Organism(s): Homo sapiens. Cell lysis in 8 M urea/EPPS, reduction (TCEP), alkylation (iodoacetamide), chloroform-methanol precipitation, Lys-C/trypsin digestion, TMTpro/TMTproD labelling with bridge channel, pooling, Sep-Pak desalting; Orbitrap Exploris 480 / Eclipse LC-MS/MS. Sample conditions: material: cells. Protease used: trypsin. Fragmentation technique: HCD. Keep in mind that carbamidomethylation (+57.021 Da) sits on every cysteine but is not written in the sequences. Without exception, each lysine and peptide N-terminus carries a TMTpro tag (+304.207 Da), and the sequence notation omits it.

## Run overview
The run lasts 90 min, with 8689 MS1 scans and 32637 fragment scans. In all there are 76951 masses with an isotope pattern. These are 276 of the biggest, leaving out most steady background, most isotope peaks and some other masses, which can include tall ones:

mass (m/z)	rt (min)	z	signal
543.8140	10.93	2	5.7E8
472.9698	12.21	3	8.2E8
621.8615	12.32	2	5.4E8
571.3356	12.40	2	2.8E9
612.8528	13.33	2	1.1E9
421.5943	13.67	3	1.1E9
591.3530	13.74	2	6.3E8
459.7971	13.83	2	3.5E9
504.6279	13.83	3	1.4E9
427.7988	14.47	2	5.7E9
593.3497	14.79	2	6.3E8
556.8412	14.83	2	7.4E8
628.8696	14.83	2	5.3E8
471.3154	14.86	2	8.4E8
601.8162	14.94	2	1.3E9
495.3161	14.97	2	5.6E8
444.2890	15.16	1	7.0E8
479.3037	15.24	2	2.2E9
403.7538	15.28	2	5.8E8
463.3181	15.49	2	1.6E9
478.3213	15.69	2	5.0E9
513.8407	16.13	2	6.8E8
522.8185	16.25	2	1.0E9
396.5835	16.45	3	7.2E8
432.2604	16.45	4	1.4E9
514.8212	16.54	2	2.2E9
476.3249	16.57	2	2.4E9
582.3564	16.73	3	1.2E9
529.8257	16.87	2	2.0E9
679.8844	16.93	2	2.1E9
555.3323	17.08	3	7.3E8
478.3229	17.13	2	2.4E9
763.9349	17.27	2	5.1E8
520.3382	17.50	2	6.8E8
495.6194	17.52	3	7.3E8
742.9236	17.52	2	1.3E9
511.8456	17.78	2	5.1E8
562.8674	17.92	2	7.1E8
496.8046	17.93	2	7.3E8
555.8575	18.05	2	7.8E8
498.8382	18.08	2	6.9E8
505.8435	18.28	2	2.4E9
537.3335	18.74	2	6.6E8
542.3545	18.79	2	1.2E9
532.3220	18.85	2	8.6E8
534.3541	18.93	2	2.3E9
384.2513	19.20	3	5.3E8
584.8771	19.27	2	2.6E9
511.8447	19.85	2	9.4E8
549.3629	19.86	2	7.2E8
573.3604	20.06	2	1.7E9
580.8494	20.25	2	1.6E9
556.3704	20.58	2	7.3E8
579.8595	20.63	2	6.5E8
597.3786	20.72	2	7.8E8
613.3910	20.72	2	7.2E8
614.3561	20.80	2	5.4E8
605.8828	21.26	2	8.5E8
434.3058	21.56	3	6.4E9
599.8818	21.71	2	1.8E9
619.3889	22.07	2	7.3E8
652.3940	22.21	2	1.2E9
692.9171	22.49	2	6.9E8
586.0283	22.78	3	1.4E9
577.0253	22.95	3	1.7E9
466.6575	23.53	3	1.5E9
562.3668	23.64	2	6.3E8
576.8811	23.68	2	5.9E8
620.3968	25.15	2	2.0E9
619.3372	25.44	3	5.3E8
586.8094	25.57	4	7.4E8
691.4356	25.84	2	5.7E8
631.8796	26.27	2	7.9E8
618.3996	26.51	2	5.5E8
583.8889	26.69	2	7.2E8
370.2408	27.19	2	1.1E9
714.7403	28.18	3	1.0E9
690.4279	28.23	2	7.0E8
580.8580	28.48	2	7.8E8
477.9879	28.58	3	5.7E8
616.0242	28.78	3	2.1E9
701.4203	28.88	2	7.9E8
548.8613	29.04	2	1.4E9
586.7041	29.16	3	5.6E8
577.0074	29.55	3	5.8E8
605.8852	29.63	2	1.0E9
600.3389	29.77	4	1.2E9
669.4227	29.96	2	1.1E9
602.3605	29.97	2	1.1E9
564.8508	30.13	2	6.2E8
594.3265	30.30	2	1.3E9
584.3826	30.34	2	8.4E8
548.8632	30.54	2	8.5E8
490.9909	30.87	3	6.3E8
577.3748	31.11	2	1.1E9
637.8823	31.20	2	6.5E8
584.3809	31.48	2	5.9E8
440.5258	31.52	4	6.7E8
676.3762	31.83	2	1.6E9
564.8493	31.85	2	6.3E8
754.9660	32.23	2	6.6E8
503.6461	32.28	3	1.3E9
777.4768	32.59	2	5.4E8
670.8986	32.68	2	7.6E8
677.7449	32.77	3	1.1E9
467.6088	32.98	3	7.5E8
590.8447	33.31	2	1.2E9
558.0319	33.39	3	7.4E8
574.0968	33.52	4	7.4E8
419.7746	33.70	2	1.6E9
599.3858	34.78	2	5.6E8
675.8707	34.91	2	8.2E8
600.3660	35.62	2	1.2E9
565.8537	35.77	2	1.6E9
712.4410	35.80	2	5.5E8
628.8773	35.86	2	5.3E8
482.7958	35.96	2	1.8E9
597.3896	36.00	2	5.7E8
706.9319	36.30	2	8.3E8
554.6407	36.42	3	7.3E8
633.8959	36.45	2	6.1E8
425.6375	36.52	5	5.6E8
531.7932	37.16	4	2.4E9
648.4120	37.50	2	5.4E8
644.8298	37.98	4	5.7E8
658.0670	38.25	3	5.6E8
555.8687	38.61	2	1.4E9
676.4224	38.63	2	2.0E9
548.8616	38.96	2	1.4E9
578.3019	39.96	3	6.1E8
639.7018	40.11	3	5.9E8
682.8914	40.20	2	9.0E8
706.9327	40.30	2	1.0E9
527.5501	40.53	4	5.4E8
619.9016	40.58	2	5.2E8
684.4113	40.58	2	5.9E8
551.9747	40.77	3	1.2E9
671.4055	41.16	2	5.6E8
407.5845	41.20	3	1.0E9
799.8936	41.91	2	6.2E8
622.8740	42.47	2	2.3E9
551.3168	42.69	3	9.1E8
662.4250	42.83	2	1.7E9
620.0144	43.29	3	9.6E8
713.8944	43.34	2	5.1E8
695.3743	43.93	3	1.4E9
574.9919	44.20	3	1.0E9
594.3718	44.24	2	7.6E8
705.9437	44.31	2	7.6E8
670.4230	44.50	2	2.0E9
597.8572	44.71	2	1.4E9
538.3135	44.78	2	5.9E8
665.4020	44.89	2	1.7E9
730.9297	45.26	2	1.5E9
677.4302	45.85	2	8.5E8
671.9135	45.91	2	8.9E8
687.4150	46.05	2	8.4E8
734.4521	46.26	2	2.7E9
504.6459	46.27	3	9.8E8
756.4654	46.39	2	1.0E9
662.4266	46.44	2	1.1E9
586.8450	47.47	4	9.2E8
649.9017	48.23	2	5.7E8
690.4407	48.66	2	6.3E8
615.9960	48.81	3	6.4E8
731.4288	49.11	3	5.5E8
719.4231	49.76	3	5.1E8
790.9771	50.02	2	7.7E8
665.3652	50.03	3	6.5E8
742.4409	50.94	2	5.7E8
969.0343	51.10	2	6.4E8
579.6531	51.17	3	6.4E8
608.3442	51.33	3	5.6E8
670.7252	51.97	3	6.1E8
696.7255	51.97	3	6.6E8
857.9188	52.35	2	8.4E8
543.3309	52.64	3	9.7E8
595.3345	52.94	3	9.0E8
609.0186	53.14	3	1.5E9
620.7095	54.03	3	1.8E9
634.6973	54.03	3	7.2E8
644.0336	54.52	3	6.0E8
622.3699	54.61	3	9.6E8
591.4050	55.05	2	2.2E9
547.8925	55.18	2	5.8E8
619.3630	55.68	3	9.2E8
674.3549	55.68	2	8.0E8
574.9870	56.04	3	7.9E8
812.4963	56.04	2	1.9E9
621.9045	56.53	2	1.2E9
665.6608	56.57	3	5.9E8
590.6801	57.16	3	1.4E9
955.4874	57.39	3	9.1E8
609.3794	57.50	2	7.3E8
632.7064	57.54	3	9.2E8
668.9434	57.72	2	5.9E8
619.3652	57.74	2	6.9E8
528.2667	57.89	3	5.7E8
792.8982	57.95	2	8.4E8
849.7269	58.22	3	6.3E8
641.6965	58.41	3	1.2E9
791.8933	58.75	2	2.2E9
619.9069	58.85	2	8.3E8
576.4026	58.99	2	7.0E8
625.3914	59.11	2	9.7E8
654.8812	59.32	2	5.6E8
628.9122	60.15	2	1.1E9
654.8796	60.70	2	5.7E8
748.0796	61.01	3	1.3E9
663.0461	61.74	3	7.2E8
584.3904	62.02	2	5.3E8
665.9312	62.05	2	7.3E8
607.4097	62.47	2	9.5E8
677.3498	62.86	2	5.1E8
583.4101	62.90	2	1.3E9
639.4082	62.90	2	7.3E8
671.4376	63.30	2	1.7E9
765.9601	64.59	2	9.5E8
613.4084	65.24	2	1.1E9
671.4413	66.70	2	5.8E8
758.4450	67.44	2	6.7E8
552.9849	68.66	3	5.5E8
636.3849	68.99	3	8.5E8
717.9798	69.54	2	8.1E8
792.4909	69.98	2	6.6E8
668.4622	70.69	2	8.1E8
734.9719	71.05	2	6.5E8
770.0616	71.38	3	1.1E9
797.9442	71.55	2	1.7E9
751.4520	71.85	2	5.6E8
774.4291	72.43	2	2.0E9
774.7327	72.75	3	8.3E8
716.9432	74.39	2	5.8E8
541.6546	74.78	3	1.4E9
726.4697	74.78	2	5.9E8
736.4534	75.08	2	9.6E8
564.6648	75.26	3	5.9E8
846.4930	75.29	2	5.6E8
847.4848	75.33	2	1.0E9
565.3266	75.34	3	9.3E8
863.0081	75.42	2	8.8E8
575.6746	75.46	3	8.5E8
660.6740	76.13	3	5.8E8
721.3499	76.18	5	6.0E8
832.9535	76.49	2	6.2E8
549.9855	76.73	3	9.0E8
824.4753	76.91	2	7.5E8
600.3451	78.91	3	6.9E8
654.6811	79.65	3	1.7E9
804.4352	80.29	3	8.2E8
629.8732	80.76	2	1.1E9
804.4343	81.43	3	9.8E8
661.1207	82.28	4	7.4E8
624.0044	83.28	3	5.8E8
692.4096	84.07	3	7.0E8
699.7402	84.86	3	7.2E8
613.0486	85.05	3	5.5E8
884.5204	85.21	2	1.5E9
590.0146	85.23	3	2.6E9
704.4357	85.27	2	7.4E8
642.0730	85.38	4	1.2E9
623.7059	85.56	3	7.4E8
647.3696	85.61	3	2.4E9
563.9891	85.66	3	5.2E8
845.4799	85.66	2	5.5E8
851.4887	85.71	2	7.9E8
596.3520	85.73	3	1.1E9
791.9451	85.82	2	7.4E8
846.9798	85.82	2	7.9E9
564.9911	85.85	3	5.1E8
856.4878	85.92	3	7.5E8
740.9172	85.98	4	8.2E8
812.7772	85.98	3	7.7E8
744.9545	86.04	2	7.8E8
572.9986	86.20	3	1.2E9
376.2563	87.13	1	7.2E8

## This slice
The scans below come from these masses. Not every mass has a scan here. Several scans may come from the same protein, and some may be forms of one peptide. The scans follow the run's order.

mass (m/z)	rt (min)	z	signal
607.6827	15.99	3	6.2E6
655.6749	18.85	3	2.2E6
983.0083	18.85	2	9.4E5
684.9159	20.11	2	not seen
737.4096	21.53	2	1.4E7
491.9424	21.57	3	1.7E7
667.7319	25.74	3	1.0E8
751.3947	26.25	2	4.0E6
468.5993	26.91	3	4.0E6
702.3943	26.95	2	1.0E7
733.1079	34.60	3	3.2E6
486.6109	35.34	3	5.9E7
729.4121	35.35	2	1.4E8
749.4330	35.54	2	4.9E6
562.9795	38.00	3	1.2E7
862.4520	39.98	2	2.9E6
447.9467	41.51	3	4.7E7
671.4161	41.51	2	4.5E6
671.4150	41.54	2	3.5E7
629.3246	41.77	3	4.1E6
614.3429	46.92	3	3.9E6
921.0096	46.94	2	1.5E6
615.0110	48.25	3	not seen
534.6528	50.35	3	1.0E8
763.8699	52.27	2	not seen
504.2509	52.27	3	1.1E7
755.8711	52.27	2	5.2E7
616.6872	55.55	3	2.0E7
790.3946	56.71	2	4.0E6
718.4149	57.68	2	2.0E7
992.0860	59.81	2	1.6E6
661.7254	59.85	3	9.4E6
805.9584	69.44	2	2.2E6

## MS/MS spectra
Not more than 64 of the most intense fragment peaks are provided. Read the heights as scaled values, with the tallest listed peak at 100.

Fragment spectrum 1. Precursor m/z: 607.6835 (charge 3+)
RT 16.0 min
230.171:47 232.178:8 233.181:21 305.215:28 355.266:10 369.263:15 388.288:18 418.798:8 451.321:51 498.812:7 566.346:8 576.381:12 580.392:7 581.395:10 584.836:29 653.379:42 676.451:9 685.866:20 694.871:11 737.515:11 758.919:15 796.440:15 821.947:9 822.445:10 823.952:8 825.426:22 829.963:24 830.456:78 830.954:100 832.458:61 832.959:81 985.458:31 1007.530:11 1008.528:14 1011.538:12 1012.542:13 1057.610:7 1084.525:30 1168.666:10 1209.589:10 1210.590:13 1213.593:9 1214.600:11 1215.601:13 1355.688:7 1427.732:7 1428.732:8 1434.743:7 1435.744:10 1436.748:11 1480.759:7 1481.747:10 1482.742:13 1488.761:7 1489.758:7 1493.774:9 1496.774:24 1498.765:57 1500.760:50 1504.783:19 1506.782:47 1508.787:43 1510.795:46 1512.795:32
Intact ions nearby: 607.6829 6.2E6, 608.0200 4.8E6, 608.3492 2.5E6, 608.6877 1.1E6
Leading candidate: KVCGDSDK
Estimated confidence: very strong, 99%
Protein: T-complex protein 1 subunit zeta (CCT6A, P40227)
Peak identities:
ion	m/z
y1	451.321
y2	566.346
y3	653.379
y5	825.426
y6	985.458
y7	1084.525
b1	737.515
b1++	369.263
b2++	418.798
b3++	498.812
b5	1168.666
b5++	584.836
b7++	685.866
cleaved tag	305.215

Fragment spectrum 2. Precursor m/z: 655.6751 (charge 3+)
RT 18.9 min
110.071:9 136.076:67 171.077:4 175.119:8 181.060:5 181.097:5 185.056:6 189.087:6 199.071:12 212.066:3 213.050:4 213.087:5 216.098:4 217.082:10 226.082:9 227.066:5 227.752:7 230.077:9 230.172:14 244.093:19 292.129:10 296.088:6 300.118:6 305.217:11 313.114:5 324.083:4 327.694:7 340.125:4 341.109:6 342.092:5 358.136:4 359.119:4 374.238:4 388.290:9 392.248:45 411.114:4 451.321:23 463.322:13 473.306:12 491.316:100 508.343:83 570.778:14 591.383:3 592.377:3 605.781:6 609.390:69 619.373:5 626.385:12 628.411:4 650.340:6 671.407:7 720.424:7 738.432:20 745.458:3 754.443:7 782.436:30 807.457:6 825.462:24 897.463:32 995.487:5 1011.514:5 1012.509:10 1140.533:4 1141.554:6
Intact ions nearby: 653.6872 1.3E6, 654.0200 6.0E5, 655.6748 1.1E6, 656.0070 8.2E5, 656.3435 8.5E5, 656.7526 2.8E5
Leading candidate: SVYQDNESETGK
Estimated confidence: very strong, 99%
Protein: Adhesion G protein-coupled receptor L2 (ADGRL2, O95490)
Peak identities:
ion	m/z
y1	451.321
y2	508.343
y3	609.390
y4	738.432
y5	825.462
b1	392.248
b2	491.316
b4	782.436
b5	897.463
b6	1011.514
b7	1140.533
y3-H2O	591.383
y4-H2O	720.424
y5-H2O	807.457
b2-H2O	473.306
a2	463.322
a3	626.385
a4	754.443
ES-CO internal	189.087
ES-H2O internal	199.071
QD-CO internal	216.098
ES internal	217.082
DN internal	230.077
QD internal	244.093
YQ internal	292.129
DNE-H2O internal	341.109
QDN internal	358.136
DNE internal	359.119
immonium Y	136.076
cleaved tag	305.217

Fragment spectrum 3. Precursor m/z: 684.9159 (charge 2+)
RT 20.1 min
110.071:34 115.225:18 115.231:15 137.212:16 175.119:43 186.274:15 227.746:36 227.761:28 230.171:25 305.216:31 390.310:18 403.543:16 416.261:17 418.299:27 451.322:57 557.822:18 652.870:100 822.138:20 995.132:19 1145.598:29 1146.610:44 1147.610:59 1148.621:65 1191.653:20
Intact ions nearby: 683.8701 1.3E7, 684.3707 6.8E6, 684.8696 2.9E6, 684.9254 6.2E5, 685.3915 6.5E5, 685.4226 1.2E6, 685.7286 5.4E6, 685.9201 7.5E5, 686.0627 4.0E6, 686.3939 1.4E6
Leading candidate: unassigned

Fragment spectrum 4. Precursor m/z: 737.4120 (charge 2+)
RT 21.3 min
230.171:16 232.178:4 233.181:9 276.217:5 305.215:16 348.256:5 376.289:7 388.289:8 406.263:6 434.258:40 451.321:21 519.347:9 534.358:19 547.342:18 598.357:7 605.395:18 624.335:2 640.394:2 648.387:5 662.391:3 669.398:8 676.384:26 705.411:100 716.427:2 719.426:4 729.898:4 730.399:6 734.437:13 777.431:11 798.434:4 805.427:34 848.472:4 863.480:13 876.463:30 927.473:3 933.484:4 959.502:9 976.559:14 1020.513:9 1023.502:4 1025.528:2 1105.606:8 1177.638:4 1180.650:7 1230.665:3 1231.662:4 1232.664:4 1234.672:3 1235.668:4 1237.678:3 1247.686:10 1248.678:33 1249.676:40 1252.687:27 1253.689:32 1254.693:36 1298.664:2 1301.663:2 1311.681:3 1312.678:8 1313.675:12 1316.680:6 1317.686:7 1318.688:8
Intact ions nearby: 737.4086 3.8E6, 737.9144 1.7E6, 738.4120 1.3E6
Leading candidate: EIEEAM(+15.99)K
Estimated confidence: very strong, 99%
Protein: Serine/arginine-rich splicing factor 11 (SRSF11, Q05519)
Peak identities:
ion	m/z
y1	451.321
y2	598.357
y3	669.398
y4	798.434
y5	927.473
b1	434.258
b2	547.342
b3	676.384
b4	805.427
b5	876.463
b6	1023.502
y2-CH4SO	534.358
y3-CH4SO	605.395
y4-CH4SO	734.437
y5-CH4SO	863.480
y6-CH4SO	976.559
b6-CH4SO	959.502
a1	406.263
a2	519.347
a3	648.387
a4	777.431
a5	848.472
prec-CH4SO++	705.411
cleaved tag	305.215

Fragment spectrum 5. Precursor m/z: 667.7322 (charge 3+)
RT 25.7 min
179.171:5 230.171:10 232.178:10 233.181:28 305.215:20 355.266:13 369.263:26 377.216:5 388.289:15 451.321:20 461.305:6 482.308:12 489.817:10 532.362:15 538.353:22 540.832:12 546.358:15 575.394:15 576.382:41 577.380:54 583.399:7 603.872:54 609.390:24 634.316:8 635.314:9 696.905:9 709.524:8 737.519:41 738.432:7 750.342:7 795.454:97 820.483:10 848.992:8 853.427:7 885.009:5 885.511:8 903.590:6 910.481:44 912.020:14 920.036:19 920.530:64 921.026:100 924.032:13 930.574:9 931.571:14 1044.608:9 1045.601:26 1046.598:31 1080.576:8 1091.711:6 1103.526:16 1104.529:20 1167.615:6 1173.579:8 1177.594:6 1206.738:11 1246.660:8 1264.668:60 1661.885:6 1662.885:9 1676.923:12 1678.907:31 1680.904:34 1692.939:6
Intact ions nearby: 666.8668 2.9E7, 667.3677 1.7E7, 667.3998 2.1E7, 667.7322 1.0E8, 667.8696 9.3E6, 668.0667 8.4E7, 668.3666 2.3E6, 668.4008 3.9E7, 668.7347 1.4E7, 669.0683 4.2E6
Leading candidate: KPSGLNGEASK picked at isotope +1
Estimated confidence: strong, 90%
Peak identities:
ion	m/z
y1	451.321
y2	538.353
y3	609.390
y4	738.432
y5	795.454
b1	737.519
b1++	369.263
b3++	461.305
b4++	489.817
b5	1091.711
b5++	546.358
y10-NH3	1246.660
b3-H2O	903.590
a1	709.524
cleaved tag	305.215

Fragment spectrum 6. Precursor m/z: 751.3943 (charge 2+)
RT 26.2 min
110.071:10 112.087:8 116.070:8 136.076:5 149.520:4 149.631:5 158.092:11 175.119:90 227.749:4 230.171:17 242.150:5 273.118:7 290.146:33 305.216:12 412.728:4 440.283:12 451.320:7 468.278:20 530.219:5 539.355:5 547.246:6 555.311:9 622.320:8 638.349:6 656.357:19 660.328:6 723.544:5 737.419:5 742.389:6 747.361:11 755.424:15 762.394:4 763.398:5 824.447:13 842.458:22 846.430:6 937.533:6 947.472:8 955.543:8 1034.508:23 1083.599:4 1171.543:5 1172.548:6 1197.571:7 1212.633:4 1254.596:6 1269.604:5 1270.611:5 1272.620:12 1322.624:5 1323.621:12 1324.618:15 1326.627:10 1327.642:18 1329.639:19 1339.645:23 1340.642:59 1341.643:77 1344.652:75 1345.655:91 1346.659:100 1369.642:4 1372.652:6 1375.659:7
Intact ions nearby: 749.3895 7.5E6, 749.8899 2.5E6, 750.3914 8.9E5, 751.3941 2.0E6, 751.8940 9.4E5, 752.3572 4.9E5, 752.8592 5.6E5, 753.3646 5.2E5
Leading candidate: YSTVSLQEDR
Estimated confidence: very strong, 99%
Protein: Hyccin 2 (HYCC2, Q8IXS8)
Peak identities:
ion	m/z
y1	175.119
y2	290.146
y4	547.246
y5	660.328
y6	747.361
y7	846.430
y8	947.472
y9	1034.508
b1	468.278
b2	555.311
b3	656.357
b4	755.424
b5	842.458
b6	955.543
b7	1083.599
b8	1212.633
y1-NH3	158.092
y2-NH3	273.118
y4-NH3	530.219
b3-H2O	638.349
b4-H2O	737.419
b5-H2O	824.447
b6-H2O	937.533
a1	440.283
prec-H2O++	742.389
immonium R-NH3	112.087
immonium Y	136.076
cleaved tag	305.216

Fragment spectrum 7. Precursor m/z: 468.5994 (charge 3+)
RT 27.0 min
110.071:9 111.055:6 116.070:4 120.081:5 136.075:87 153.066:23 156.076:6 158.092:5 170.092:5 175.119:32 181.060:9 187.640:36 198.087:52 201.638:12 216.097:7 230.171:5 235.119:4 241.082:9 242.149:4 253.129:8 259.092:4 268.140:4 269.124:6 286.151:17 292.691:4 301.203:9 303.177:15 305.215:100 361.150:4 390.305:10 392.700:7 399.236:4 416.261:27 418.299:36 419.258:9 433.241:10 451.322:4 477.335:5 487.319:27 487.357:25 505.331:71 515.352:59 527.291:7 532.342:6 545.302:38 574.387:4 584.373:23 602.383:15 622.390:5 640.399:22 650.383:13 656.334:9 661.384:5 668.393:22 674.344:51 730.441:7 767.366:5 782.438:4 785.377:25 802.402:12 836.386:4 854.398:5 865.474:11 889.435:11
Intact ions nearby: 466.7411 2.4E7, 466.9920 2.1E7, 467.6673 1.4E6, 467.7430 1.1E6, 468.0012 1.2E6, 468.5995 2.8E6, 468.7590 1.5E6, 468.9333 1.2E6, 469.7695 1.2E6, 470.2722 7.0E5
Leading candidate: PLSQEELQR
Estimated confidence: strong, 90%
Peak identities:
ion	m/z
y1	175.119
y2	303.177
y3	416.261
y4	545.302
y5	674.344
y6	802.402
y6+++	268.140
y7	889.435
b2	515.352
b3	602.383
b4	730.441
y1-NH3	158.092
y2-NH3	286.151
y3-NH3	399.236
y4-H2O	527.291
y5-H2O	656.334
y6-NH3	785.377
y6-H2O++	392.700
b3-H2O	584.373
a2	487.357
a3	574.387
cleaved tag	305.215

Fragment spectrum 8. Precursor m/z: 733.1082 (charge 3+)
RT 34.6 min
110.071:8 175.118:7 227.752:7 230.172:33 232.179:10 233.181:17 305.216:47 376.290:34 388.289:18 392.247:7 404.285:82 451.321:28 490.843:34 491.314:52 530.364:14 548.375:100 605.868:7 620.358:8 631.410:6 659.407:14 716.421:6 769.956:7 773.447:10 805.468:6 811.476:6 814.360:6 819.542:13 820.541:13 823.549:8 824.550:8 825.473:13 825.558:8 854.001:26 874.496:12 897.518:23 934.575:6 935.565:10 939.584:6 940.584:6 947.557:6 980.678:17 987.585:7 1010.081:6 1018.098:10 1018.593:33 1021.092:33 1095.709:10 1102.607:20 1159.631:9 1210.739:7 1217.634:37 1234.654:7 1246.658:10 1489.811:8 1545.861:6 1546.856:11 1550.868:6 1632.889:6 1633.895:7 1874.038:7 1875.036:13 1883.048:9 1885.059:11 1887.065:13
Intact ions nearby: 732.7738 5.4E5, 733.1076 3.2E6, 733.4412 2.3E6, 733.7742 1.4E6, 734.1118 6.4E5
Leading candidate: VSPAGGTLDDKPK
Estimated confidence: very strong, 99%
Protein: HMG box transcription factor BBX (BBX, Q8WY36)
Peak identities:
ion	m/z
y1	451.321
y2	548.375
y3	980.678
y3++	490.843
y4	1095.709
y5	1210.739
y5++	605.868
y9++	769.956
y10++	805.468
y11++	854.001
y12++	897.518
b1	404.285
b2	491.314
b4	659.407
b5	716.421
b6	773.447
b7	874.496
b8	987.585
b9	1102.607
b10	1217.634
b11++	825.473
y2-H2O	530.364
a1	376.290
a4	631.410
cleaved tag	305.216

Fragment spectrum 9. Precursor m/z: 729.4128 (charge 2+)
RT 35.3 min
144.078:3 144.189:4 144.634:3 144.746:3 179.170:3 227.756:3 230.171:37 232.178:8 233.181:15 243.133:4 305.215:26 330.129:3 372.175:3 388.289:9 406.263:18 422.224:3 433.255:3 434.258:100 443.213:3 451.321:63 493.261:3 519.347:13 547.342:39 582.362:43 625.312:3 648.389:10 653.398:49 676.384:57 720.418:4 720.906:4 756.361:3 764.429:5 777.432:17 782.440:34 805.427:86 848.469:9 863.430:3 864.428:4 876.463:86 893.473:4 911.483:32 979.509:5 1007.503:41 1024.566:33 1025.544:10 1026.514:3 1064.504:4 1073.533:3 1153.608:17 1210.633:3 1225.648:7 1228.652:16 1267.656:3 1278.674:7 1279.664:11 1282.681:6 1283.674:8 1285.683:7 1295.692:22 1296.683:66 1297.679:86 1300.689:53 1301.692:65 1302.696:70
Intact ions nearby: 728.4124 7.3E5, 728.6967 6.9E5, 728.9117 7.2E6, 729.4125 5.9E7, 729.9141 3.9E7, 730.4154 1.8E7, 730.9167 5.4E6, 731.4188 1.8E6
Compared with scan 4, this peptide measures about 16.00 Da lighter. The peaks in common include scan 4's b1, b2, b3, b4, b5 and y1. Moved by the same mass: that scan's b6 to 1007.503, y2 to 582.362, y3 to 653.398, y4 to 782.440, y5 to 911.483.
Leading candidate: EIEEAMK
Estimated confidence: very strong, 99%
Protein: Serine/arginine-rich splicing factor 11 (SRSF11, Q05519)
Peak identities:
ion	m/z
y1	451.321
y2	582.362
y3	653.398
y4	782.440
y5	911.483
y6	1024.566
b1	434.258
b2	547.342
b3	676.384
b4	805.427
b5	876.463
b6	1007.503
y4-H2O	764.429
y5-H2O	893.473
a1	406.263
a2	519.347
a3	648.389
a4	777.432
a5	848.469
a6	979.509
prec-NH3++	720.906
IE internal	243.133
EEA internal	330.129
IEE internal	372.175
IEEA internal	443.213
cleaved tag	305.215

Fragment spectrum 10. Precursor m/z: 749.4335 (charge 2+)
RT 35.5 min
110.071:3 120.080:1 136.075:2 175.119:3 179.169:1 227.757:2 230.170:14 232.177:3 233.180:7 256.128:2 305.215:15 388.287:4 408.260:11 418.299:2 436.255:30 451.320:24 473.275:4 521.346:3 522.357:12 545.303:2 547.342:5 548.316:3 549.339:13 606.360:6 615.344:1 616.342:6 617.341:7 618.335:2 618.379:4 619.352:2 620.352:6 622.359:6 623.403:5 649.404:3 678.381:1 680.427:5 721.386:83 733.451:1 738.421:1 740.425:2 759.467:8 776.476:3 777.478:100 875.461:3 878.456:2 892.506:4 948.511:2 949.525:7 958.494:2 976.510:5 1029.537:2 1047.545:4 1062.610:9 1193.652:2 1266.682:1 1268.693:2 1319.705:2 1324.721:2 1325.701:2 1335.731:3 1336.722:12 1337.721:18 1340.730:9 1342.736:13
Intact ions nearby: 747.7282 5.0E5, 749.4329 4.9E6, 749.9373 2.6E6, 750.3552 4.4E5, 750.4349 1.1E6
Leading candidate: MLGDPGTAK
Estimated confidence: very strong, 99%
Protein: DNA replication licensing factor MCM5 (MCM5, P33992)
Peak identities:
ion	m/z
y1	451.320
y2	522.357
y3	623.403
y4	680.427
y5	777.478
y6	892.506
y7	949.525
y8	1062.610
b1	436.255
b2	549.339
b3	606.360
b4	721.386
b6	875.461
b7	976.510
b8	1047.545
y5-H2O	759.467
b7-H2O	958.494
b8-H2O	1029.537
a1	408.260
a2	521.346
a7	948.511
prec-H2O++	740.425
PGT internal	256.128
cleaved tag	305.215

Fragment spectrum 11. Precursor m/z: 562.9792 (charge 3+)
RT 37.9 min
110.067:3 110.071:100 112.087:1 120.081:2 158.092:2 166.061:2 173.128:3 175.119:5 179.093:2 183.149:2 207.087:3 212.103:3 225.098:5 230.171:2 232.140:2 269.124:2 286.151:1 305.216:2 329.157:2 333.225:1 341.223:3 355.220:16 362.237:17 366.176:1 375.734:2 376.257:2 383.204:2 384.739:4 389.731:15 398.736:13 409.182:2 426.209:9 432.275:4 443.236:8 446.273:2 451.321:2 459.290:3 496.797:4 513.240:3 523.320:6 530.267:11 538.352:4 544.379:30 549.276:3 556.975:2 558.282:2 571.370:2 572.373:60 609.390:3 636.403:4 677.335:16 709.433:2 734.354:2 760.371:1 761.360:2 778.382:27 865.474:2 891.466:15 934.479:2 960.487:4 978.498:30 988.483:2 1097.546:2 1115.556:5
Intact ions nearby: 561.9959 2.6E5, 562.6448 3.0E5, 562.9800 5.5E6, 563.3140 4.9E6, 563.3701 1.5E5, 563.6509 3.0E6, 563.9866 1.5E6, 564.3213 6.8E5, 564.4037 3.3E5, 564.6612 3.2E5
Leading candidate: GPIHSLTFSPNGR
Estimated confidence: very strong, 99%
Protein: Transcription initiation factor TFIID subunit 5 (TAF5, Q15542)
Peak identities:
ion	m/z
y1	175.119
y2	232.140
y4	443.236
y5	530.267
y6	677.335
y7	778.382
y8	891.466
y9	978.498
y10	1115.556
y10++	558.282
b1	362.237
b2	459.290
b3	572.373
b4	709.433
b4++	355.220
b5++	398.736
y1-NH3	158.092
y3-NH3	329.157
y4-NH3	426.209
y5-NH3	513.240
y7-H2O	760.371
y7-NH3	761.360
y9-H2O	960.487
y10-H2O	1097.546
y10-H2O++	549.276
b5-H2O++	389.731
b6-H2O++	446.273
b7-H2O++	496.797
a3	544.379
prec-H2O+++	556.975
HS-H2O internal	207.087
PN internal	212.103
HS internal	225.098
PNG internal	269.124
immonium H	110.071
immonium R-NH3	112.087
immonium F	120.081
cleaved tag	305.216

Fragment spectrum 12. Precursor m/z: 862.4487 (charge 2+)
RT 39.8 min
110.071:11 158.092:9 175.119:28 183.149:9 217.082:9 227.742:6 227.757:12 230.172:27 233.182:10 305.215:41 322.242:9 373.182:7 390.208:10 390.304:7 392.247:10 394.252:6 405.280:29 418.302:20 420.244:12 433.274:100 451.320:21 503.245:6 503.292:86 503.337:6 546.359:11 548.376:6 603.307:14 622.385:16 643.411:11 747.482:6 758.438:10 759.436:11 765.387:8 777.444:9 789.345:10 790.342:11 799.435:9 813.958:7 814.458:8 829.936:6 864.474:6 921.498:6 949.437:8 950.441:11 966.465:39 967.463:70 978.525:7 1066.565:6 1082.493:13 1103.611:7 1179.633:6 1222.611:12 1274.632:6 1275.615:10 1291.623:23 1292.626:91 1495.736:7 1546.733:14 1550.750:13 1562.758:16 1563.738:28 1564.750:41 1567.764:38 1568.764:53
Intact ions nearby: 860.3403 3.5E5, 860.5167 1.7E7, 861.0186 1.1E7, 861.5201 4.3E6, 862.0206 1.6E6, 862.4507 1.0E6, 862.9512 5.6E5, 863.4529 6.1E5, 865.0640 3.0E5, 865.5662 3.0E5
Leading candidate: QPIDNSFDIQSR
Estimated confidence: very strong, 99%
Protein: Mitogen-activated protein kinase kinase kinase 4 (MAP3K4, Q9Y6R4)
Peak identities:
ion	m/z
y1	175.119
y3	390.208
y4	503.292
y6	765.387
y8	966.465
y11	1291.623
b1	433.274
b3	643.411
b4	758.438
y1-NH3	158.092
y3-NH3	373.182
y8-NH3	949.437
a1	405.280
cleaved tag	305.215

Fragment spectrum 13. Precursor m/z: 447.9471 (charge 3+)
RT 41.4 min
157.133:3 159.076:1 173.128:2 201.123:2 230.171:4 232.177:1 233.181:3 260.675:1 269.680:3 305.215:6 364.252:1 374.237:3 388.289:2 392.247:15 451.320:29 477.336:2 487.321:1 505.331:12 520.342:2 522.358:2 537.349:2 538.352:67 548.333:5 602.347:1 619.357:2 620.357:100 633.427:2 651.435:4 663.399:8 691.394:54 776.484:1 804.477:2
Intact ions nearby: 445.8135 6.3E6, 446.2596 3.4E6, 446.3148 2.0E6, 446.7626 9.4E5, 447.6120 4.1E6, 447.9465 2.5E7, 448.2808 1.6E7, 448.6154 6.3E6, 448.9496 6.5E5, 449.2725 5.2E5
Leading candidate: SLDALSK
Estimated confidence: very strong, 99%
Protein: T-complex protein 1 subunit zeta (CCT6A, P40227)
Peak identities:
ion	m/z
y1	451.320
y2	538.352
y2++	269.680
y3	651.435
b1	392.247
b2	505.331
b3	620.357
b4	691.394
b5	804.477
y2-H2O	520.342
y2-H2O++	260.675
y3-H2O	633.427
b2-H2O	487.321
b3-H2O	602.347
a1	364.252
a2	477.336
a4	663.399
a5	776.484
LS-CO internal	173.128
LS internal	201.123
cleaved tag	305.215

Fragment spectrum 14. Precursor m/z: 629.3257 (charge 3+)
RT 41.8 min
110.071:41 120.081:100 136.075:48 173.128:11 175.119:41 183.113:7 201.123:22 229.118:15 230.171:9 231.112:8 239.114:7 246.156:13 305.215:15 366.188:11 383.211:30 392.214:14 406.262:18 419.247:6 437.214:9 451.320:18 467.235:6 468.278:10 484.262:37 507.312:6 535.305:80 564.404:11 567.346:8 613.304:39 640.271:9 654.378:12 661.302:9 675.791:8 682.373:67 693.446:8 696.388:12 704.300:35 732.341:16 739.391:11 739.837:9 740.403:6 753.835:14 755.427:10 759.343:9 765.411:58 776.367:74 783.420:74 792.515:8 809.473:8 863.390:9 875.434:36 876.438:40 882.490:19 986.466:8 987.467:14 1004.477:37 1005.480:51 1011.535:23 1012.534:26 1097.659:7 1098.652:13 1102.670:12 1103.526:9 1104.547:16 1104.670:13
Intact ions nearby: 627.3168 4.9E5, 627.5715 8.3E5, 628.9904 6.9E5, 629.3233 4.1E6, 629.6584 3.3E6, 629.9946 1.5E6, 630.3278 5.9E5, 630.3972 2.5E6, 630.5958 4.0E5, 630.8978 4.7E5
Leading candidate: TEFTVEVYETHAR
Estimated confidence: very strong, 99%
Protein: Leukocyte receptor cluster member 8 (LENG8, Q96PV6)
Peak identities:
ion	m/z
y1	175.119
y2	246.156
y3	383.211
y4	484.262
y5	613.304
y6	776.367
y7	875.434
y8	1004.477
b1	406.262
b2	535.305
b3	682.373
b4	783.420
b5	882.490
b6	1011.535
y3-NH3	366.188
y4-NH3	467.235
y6-NH3	759.343
y8-H2O	986.466
y12-NH3++	732.341
b4-H2O	765.411
a2	507.312
a3	654.378
a4	755.427
TV-CO internal	173.128
TV-H2O internal	183.113
TV internal	201.123
VE internal	229.118
TH internal	239.114
immonium H	110.071
immonium F	120.081
immonium Y	136.075
cleaved tag	305.215
b6 M+1	1012.534

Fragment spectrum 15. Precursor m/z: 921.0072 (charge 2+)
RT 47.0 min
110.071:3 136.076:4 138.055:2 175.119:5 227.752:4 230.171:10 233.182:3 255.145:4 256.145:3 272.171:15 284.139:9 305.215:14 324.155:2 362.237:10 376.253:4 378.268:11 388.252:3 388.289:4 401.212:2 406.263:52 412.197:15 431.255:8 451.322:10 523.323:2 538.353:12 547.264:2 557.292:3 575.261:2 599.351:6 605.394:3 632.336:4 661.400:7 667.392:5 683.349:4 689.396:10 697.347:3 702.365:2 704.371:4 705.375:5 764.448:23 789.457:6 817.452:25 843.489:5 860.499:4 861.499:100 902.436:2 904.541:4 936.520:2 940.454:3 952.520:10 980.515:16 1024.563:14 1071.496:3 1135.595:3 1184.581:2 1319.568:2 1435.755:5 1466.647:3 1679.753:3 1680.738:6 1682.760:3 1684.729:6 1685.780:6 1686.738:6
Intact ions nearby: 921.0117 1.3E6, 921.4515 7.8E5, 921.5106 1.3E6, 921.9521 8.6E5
Leading candidate: TPWQYPPESK
Estimated confidence: very strong, 99%
Protein: 2-hydroxyacyl-CoA lyase 1 (HACL1, Q9UJ83)
Peak identities:
ion	m/z
y1	451.322
y2	538.353
y3	667.392
y4	764.448
y5	861.499
y5++	431.255
y6	1024.563
y9	1435.755
b1	406.263
b3	689.396
b4	817.452
b5	980.515
y5-H2O	843.489
y7-NH3	1135.595
a1	378.268
a3	661.400
a4	789.457
a5	952.520
PW-CO internal	256.145
PW internal	284.139
PPE internal	324.155
PWQ internal	412.197
PWQY internal	575.261
immonium Y	136.076
cleaved tag	305.215

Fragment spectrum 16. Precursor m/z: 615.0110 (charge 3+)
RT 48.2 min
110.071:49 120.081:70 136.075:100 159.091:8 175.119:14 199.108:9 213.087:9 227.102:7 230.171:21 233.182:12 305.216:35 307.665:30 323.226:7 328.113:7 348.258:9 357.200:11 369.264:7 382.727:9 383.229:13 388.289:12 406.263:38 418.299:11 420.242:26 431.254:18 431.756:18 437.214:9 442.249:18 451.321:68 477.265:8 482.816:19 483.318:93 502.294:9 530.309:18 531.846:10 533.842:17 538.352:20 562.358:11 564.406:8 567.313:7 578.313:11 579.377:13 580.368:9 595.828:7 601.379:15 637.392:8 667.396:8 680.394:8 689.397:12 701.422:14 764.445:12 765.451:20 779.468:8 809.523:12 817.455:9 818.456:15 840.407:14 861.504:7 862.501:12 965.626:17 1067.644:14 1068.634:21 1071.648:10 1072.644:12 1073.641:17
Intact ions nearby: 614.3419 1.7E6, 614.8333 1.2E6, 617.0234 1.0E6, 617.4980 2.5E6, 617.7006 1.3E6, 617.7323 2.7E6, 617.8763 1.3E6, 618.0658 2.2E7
Leading candidate: TPWQYPPESK picked at isotope +2
Estimated confidence: very strong, 99%
Protein: 2-hydroxyacyl-CoA lyase 1 (HACL1, Q9UJ83)
Peak identities:
ion	m/z
y1	451.321
y2	538.352
y3	667.396
y4	764.445
y4++	382.727
y5	861.504
y5++	431.254
b1	406.263
b3	689.397
b4	817.455
immonium Y	136.075
immonium W	159.091
cleaved tag	305.216
y4++ M+1	383.229
y5++ M+1	431.756
y4 M+1	765.451
b4 M+1	818.456
y5 M+1	862.501

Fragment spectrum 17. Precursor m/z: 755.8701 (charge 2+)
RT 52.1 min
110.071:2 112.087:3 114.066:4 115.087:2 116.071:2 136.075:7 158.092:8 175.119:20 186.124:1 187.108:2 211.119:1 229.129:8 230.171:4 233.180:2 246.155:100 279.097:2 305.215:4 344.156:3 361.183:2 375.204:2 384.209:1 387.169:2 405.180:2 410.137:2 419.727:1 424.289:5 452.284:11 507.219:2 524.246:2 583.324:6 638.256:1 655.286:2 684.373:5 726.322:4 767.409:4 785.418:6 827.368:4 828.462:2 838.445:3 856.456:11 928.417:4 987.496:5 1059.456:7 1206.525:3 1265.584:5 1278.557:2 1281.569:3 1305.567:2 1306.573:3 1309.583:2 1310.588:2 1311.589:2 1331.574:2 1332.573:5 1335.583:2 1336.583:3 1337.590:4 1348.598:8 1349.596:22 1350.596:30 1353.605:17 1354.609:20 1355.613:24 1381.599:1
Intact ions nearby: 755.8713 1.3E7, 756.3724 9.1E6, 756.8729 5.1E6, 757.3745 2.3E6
Leading candidate: FMTTAMYDAR
Estimated confidence: very strong, 99%
Protein: Regulator of nonsense transcripts 1 (UPF1, Q92900)
Peak identities:
ion	m/z
y1	175.119
y2	246.155
y3	361.183
y4	524.246
y5	655.286
y6	726.322
y7	827.368
y8	928.417
y9	1059.456
b1	452.284
b2	583.324
b3	684.373
b4	785.418
b5	856.456
b6	987.496
b8	1265.584
y1-NH3	158.092
y2-NH3	229.129
y3-NH3	344.156
y4-NH3	507.219
y5-NH3	638.256
y7-H2O++	405.180
b4-H2O	767.409
b5-H2O	838.445
a1	424.289
a5	828.462
YD internal	279.097
MYD internal	410.137
immonium R-NH3	112.087
immonium Y	136.075
cleaved tag	305.215

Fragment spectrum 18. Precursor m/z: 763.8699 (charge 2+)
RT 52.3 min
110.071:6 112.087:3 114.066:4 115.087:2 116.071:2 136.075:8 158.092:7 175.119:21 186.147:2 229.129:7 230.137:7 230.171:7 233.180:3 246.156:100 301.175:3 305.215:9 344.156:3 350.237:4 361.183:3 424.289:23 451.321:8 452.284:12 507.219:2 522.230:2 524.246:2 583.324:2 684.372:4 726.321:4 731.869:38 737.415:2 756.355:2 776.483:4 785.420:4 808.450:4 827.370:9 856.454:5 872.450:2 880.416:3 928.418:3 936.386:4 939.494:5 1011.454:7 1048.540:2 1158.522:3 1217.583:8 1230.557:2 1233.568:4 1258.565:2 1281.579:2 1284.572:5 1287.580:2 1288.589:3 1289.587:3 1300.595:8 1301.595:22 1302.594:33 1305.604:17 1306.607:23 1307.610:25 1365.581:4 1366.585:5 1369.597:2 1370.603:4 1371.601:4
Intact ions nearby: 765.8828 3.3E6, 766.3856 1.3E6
Compared with scan 17, the neutral mass is about 16.00 Da heavier. Shared peaks include that scan's b1, y1, y2, y3, y4, y6, y7 and y8. Moved by the same mass: that scan's b5 to 872.450, b8 to 1281.579.
Leading candidate: FM(+15.99)TTAMYDAR
Estimated confidence: weak, 55%
Could also be: FMTTAM(+15.99)YDAR, weak, 45%
Same sequence; the site is what is uncertain.
Protein: Regulator of nonsense transcripts 1 (UPF1, Q92900)
Peak identities for the leading candidate:
ion	m/z
y1	175.119
y2	246.156
y3	361.183
y4	524.246
y6	726.321
y7	827.370
y8	928.418
b1	452.284
b5	872.450
b8	1281.579
y1-NH3	158.092
y2-NH3	229.129
y3-NH3	344.156
y4-NH3	507.219
y9-CH4SO	1011.454
b4-CH4SO	737.415
b5-CH4SO	808.450
b6-CH4SO	939.494
b8-CH4SO	1217.583
a1	424.289
prec-CH4SO++	731.869
immonium R-NH3	112.087
immonium Y	136.075
cleaved tag	305.215

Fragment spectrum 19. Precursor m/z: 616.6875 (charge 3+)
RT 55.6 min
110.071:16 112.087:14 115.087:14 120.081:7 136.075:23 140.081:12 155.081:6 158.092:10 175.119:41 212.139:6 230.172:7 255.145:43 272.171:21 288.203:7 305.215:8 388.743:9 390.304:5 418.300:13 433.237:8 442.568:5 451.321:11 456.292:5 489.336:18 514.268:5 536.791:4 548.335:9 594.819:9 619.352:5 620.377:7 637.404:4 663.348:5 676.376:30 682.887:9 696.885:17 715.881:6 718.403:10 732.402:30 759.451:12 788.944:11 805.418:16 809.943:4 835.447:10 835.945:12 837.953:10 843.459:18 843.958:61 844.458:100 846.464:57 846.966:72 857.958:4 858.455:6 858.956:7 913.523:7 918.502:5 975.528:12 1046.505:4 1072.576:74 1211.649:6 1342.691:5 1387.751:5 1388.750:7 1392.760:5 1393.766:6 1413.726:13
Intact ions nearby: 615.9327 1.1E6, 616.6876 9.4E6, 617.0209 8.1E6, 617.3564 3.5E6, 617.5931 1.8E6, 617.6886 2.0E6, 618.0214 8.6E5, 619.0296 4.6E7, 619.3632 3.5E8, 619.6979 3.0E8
Leading candidate: IAMRPGLEGYALPR
Estimated confidence: very strong, 99%
Protein: DNA replication licensing factor MCM5 (MCM5, P33992)
Peak identities:
ion	m/z
y1	175.119
y2	272.171
y4	456.292
y5	619.352
y6	676.376
y7	805.418
y8	918.502
y9	975.528
y10	1072.576
y10++	536.791
y13++	715.881
b1	418.300
b2	489.336
b3	620.377
b4++	388.743
b10	1392.760
b10++	696.885
b11++	732.402
b12++	788.944
y1-NH3	158.092
y2-NH3	255.145
y11-NH3	1211.649
y12-NH3	1342.691
y13-NH3	1413.726
b4-NH3	759.451
b6-NH3	913.523
a1	390.304
PG internal	155.081
immonium R-NH3	112.087
immonium Y	136.075
cleaved tag	305.215
b10 M+1	1393.766

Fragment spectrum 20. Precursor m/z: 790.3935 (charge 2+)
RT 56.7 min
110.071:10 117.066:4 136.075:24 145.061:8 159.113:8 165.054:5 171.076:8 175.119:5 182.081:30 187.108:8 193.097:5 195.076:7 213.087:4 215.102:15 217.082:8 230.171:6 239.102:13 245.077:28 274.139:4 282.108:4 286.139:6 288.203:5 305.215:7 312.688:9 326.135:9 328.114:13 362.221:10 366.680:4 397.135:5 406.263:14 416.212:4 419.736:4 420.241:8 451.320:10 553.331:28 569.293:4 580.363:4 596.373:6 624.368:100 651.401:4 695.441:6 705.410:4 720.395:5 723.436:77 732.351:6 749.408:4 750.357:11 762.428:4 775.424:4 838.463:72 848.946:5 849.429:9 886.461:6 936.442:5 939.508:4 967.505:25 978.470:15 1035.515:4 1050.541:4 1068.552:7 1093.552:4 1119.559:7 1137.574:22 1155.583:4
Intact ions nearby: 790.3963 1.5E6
Leading candidate: TFAVDETSVSGY
Estimated confidence: very strong, 99%
Protein: Regulator of nonsense transcripts 1 (UPF1, Q92900)
Peak identities:
ion	m/z
y1	182.081
y2	239.102
y3	326.135
b1	406.263
b2	553.331
b3	624.368
b4	723.436
b5	838.463
b6	967.505
b7	1068.552
b8	1155.583
b7-H2O	1050.541
b8-H2O	1137.574
a3	596.373
a4	695.441
a6	939.508
SG-CO internal	117.066
SG internal	145.061
SV-CO internal	159.113
SV internal	187.108
VD internal	215.102
DE-CO internal	217.082
DE internal	245.077
SVS internal	274.139
AVD internal	286.139
immonium Y	136.075
cleaved tag	305.215

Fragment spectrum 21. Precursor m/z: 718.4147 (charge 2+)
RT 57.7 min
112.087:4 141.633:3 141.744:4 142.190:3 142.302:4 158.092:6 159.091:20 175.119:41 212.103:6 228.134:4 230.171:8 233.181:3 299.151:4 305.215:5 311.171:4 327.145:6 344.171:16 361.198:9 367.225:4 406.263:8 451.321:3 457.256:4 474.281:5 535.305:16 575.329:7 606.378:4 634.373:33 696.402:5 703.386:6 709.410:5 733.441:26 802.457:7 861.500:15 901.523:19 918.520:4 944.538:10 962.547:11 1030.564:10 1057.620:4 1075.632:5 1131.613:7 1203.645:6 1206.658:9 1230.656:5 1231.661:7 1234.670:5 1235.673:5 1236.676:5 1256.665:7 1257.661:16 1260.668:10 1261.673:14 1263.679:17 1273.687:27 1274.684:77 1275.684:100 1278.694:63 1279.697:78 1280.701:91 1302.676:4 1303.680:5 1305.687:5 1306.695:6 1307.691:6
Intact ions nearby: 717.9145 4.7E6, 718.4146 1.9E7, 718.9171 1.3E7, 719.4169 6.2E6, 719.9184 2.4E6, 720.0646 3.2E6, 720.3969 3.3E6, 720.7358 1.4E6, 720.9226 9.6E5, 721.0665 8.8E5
Leading candidate: TEVVQTLWR
Estimated confidence: very strong, 99%
Protein: Ribosome assembly protein METTL17, mitochondrial (METTL17, Q9H7H0)
Peak identities:
ion	m/z
y1	175.119
y2	361.198
y3	474.281
y4	575.329
y5	703.386
y6	802.457
y7	901.523
y8	1030.564
b1	406.263
b2	535.305
b3	634.373
b4	733.441
b5	861.500
b6	962.547
b7	1075.632
y1-NH3	158.092
y2-NH3	344.171
y3-NH3	457.256
b6-H2O	944.538
b7-H2O	1057.620
a3	606.378
prec-H2O++	709.410
immonium R-NH3	112.087
immonium W	159.091
cleaved tag	305.215

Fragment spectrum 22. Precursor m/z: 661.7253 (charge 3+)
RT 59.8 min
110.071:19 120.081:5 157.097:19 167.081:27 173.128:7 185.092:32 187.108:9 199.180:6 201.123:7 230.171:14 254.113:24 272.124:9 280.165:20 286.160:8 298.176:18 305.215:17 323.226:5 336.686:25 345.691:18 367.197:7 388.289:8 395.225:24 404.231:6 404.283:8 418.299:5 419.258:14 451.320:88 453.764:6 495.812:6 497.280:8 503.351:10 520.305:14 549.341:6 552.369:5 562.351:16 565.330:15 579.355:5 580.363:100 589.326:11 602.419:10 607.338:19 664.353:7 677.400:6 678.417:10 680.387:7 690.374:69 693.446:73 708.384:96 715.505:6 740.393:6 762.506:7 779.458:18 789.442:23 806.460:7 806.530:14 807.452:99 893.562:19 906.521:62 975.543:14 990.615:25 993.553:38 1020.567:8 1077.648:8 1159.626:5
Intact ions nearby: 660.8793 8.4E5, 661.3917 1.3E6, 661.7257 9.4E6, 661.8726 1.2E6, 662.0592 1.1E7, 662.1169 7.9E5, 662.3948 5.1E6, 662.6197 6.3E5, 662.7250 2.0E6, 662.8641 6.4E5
Leading candidate: NTSTVVSPSLLEK
Estimated confidence: very strong, 99%
Protein: Syntaxin-binding protein 4 (STXBP4, Q6ZWJ1)
Peak identities:
ion	m/z
y1	451.320
y2	580.363
y3	693.446
y4	806.530
y5	893.562
y6	990.615
y6++	495.812
y7	1077.648
b1	419.258
b2	520.305
b3	607.338
b4	708.384
b5	807.452
b6	906.521
b7	993.553
y2-H2O	562.351
b3-H2O	589.326
b4-H2O	690.374
b5-H2O	789.442
b7-H2O	975.543
b9-H2O	1159.626
a4	680.387
a5	779.458
SP-CO internal	157.097
SP-H2O internal	167.081
TV-CO internal	173.128
SP internal	185.092
VS internal	187.108
TV internal	201.123
SPS-H2O internal	254.113
SPS internal	272.124
PSL-H2O internal	280.165
PSL internal	298.176
cleaved tag	305.215

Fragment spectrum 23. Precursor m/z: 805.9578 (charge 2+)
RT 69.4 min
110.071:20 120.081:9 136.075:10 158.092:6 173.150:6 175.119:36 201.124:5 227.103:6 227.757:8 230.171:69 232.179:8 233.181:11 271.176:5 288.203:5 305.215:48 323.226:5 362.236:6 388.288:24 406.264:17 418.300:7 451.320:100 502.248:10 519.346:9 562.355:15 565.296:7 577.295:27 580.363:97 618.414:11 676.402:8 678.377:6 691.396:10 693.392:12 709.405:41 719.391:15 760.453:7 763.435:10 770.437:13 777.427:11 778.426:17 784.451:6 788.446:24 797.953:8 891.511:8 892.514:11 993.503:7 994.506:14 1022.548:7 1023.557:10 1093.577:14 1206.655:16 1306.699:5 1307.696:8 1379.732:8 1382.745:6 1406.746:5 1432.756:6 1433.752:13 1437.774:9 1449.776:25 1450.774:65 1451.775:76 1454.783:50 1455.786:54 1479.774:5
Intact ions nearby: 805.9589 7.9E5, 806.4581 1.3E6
Leading candidate: TLVSEGMLTSLR
Estimated confidence: strong, 90%
Protein: HMG box transcription factor BBX (BBX, Q8WY36)
Peak identities:
ion	m/z
y1	175.119
y2	288.203
y7	777.427
y9	993.503
b1	406.264
b2	519.346
b3	618.414
b6	891.511
b7	1022.548
y1-NH3	158.092
y2-NH3	271.176
cleaved tag	305.215

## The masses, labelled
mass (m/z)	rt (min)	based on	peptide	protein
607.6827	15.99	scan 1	KVCGDSDK	CCT6A
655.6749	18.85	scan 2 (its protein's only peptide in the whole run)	SVYQDNESETGK	ADGRL2 (rests on one peptide)
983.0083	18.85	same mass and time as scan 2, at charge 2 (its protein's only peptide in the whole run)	SVYQDNESETGK	ADGRL2 (rests on one peptide)
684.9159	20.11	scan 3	unlabelled	-
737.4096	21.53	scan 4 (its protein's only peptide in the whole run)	EIEEAM(+15.99)K	SRSF11 (rests on one peptide)
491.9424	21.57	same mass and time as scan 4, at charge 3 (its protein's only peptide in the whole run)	EIEEAM(+15.99)K	SRSF11 (rests on one peptide)
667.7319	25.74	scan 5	KPSGLNGEASK picked at isotope +1	-
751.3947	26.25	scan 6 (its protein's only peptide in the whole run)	YSTVSLQEDR	HYCC2 (rests on one peptide)
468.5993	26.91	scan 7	PLSQEELQR	-
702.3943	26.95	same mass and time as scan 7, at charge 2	PLSQEELQR	-
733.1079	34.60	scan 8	VSPAGGTLDDKPK	BBX
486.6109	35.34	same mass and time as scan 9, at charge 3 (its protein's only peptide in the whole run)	EIEEAMK	SRSF11 (rests on one peptide)
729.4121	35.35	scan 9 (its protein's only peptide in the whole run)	EIEEAMK	SRSF11 (rests on one peptide)
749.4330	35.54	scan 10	MLGDPGTAK	MCM5
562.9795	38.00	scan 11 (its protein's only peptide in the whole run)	GPIHSLTFSPNGR	TAF5 (rests on one peptide)
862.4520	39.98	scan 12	QPIDNSFDIQSR	MAP3K4
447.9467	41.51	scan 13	SLDALSK	CCT6A
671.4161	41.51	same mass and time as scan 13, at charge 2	SLDALSK	CCT6A
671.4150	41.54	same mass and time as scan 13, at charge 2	SLDALSK	CCT6A
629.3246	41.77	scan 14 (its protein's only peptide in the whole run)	TEFTVEVYETHAR	LENG8 (rests on one peptide)
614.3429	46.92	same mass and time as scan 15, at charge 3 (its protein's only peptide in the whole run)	TPWQYPPESK	HACL1 (rests on one peptide)
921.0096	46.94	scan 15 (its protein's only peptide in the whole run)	TPWQYPPESK	HACL1 (rests on one peptide)
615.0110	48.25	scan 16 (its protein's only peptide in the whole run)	TPWQYPPESK picked at isotope +2	HACL1 (rests on one peptide)
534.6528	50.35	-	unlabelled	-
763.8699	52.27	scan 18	FM(+15.99)TTAMYDAR (site uncertain)	UPF1
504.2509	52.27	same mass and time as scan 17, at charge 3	FMTTAMYDAR	UPF1
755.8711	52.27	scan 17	FMTTAMYDAR	UPF1
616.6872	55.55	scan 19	IAMRPGLEGYALPR	MCM5
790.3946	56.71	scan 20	TFAVDETSVSGY	UPF1
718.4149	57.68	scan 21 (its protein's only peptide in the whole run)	TEVVQTLWR	METTL17 (rests on one peptide)
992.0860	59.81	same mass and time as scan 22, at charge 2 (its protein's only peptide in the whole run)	NTSTVVSPSLLEK	STXBP4 (rests on one peptide)
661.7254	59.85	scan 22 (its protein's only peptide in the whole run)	NTSTVVSPSLLEK	STXBP4 (rests on one peptide)
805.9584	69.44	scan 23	TLVSEGMLTSLR	BBX

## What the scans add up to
- Scans 1 and 13: 2 peptides of T-complex protein 1 subunit zeta (CCT6A, P40227). These scans cover residues 280-287 and 301-307 of its 531 residues.
- Scans 8 and 23: 2 peptides of HMG box transcription factor BBX (BBX, Q8WY36). These scans cover residues 622-633 and 843-855 of its 941 residues.
- Scans 10 and 19: 2 peptides of DNA replication licensing factor MCM5 (MCM5, P33992). These scans cover residues 182-195 and 379-387 of its 734 residues.
- Scans 17, 18 and 20: 2 peptides of Regulator of nonsense transcripts 1 (UPF1, Q92900). These scans cover residues 440-451 and 940-949 of its 1129 residues.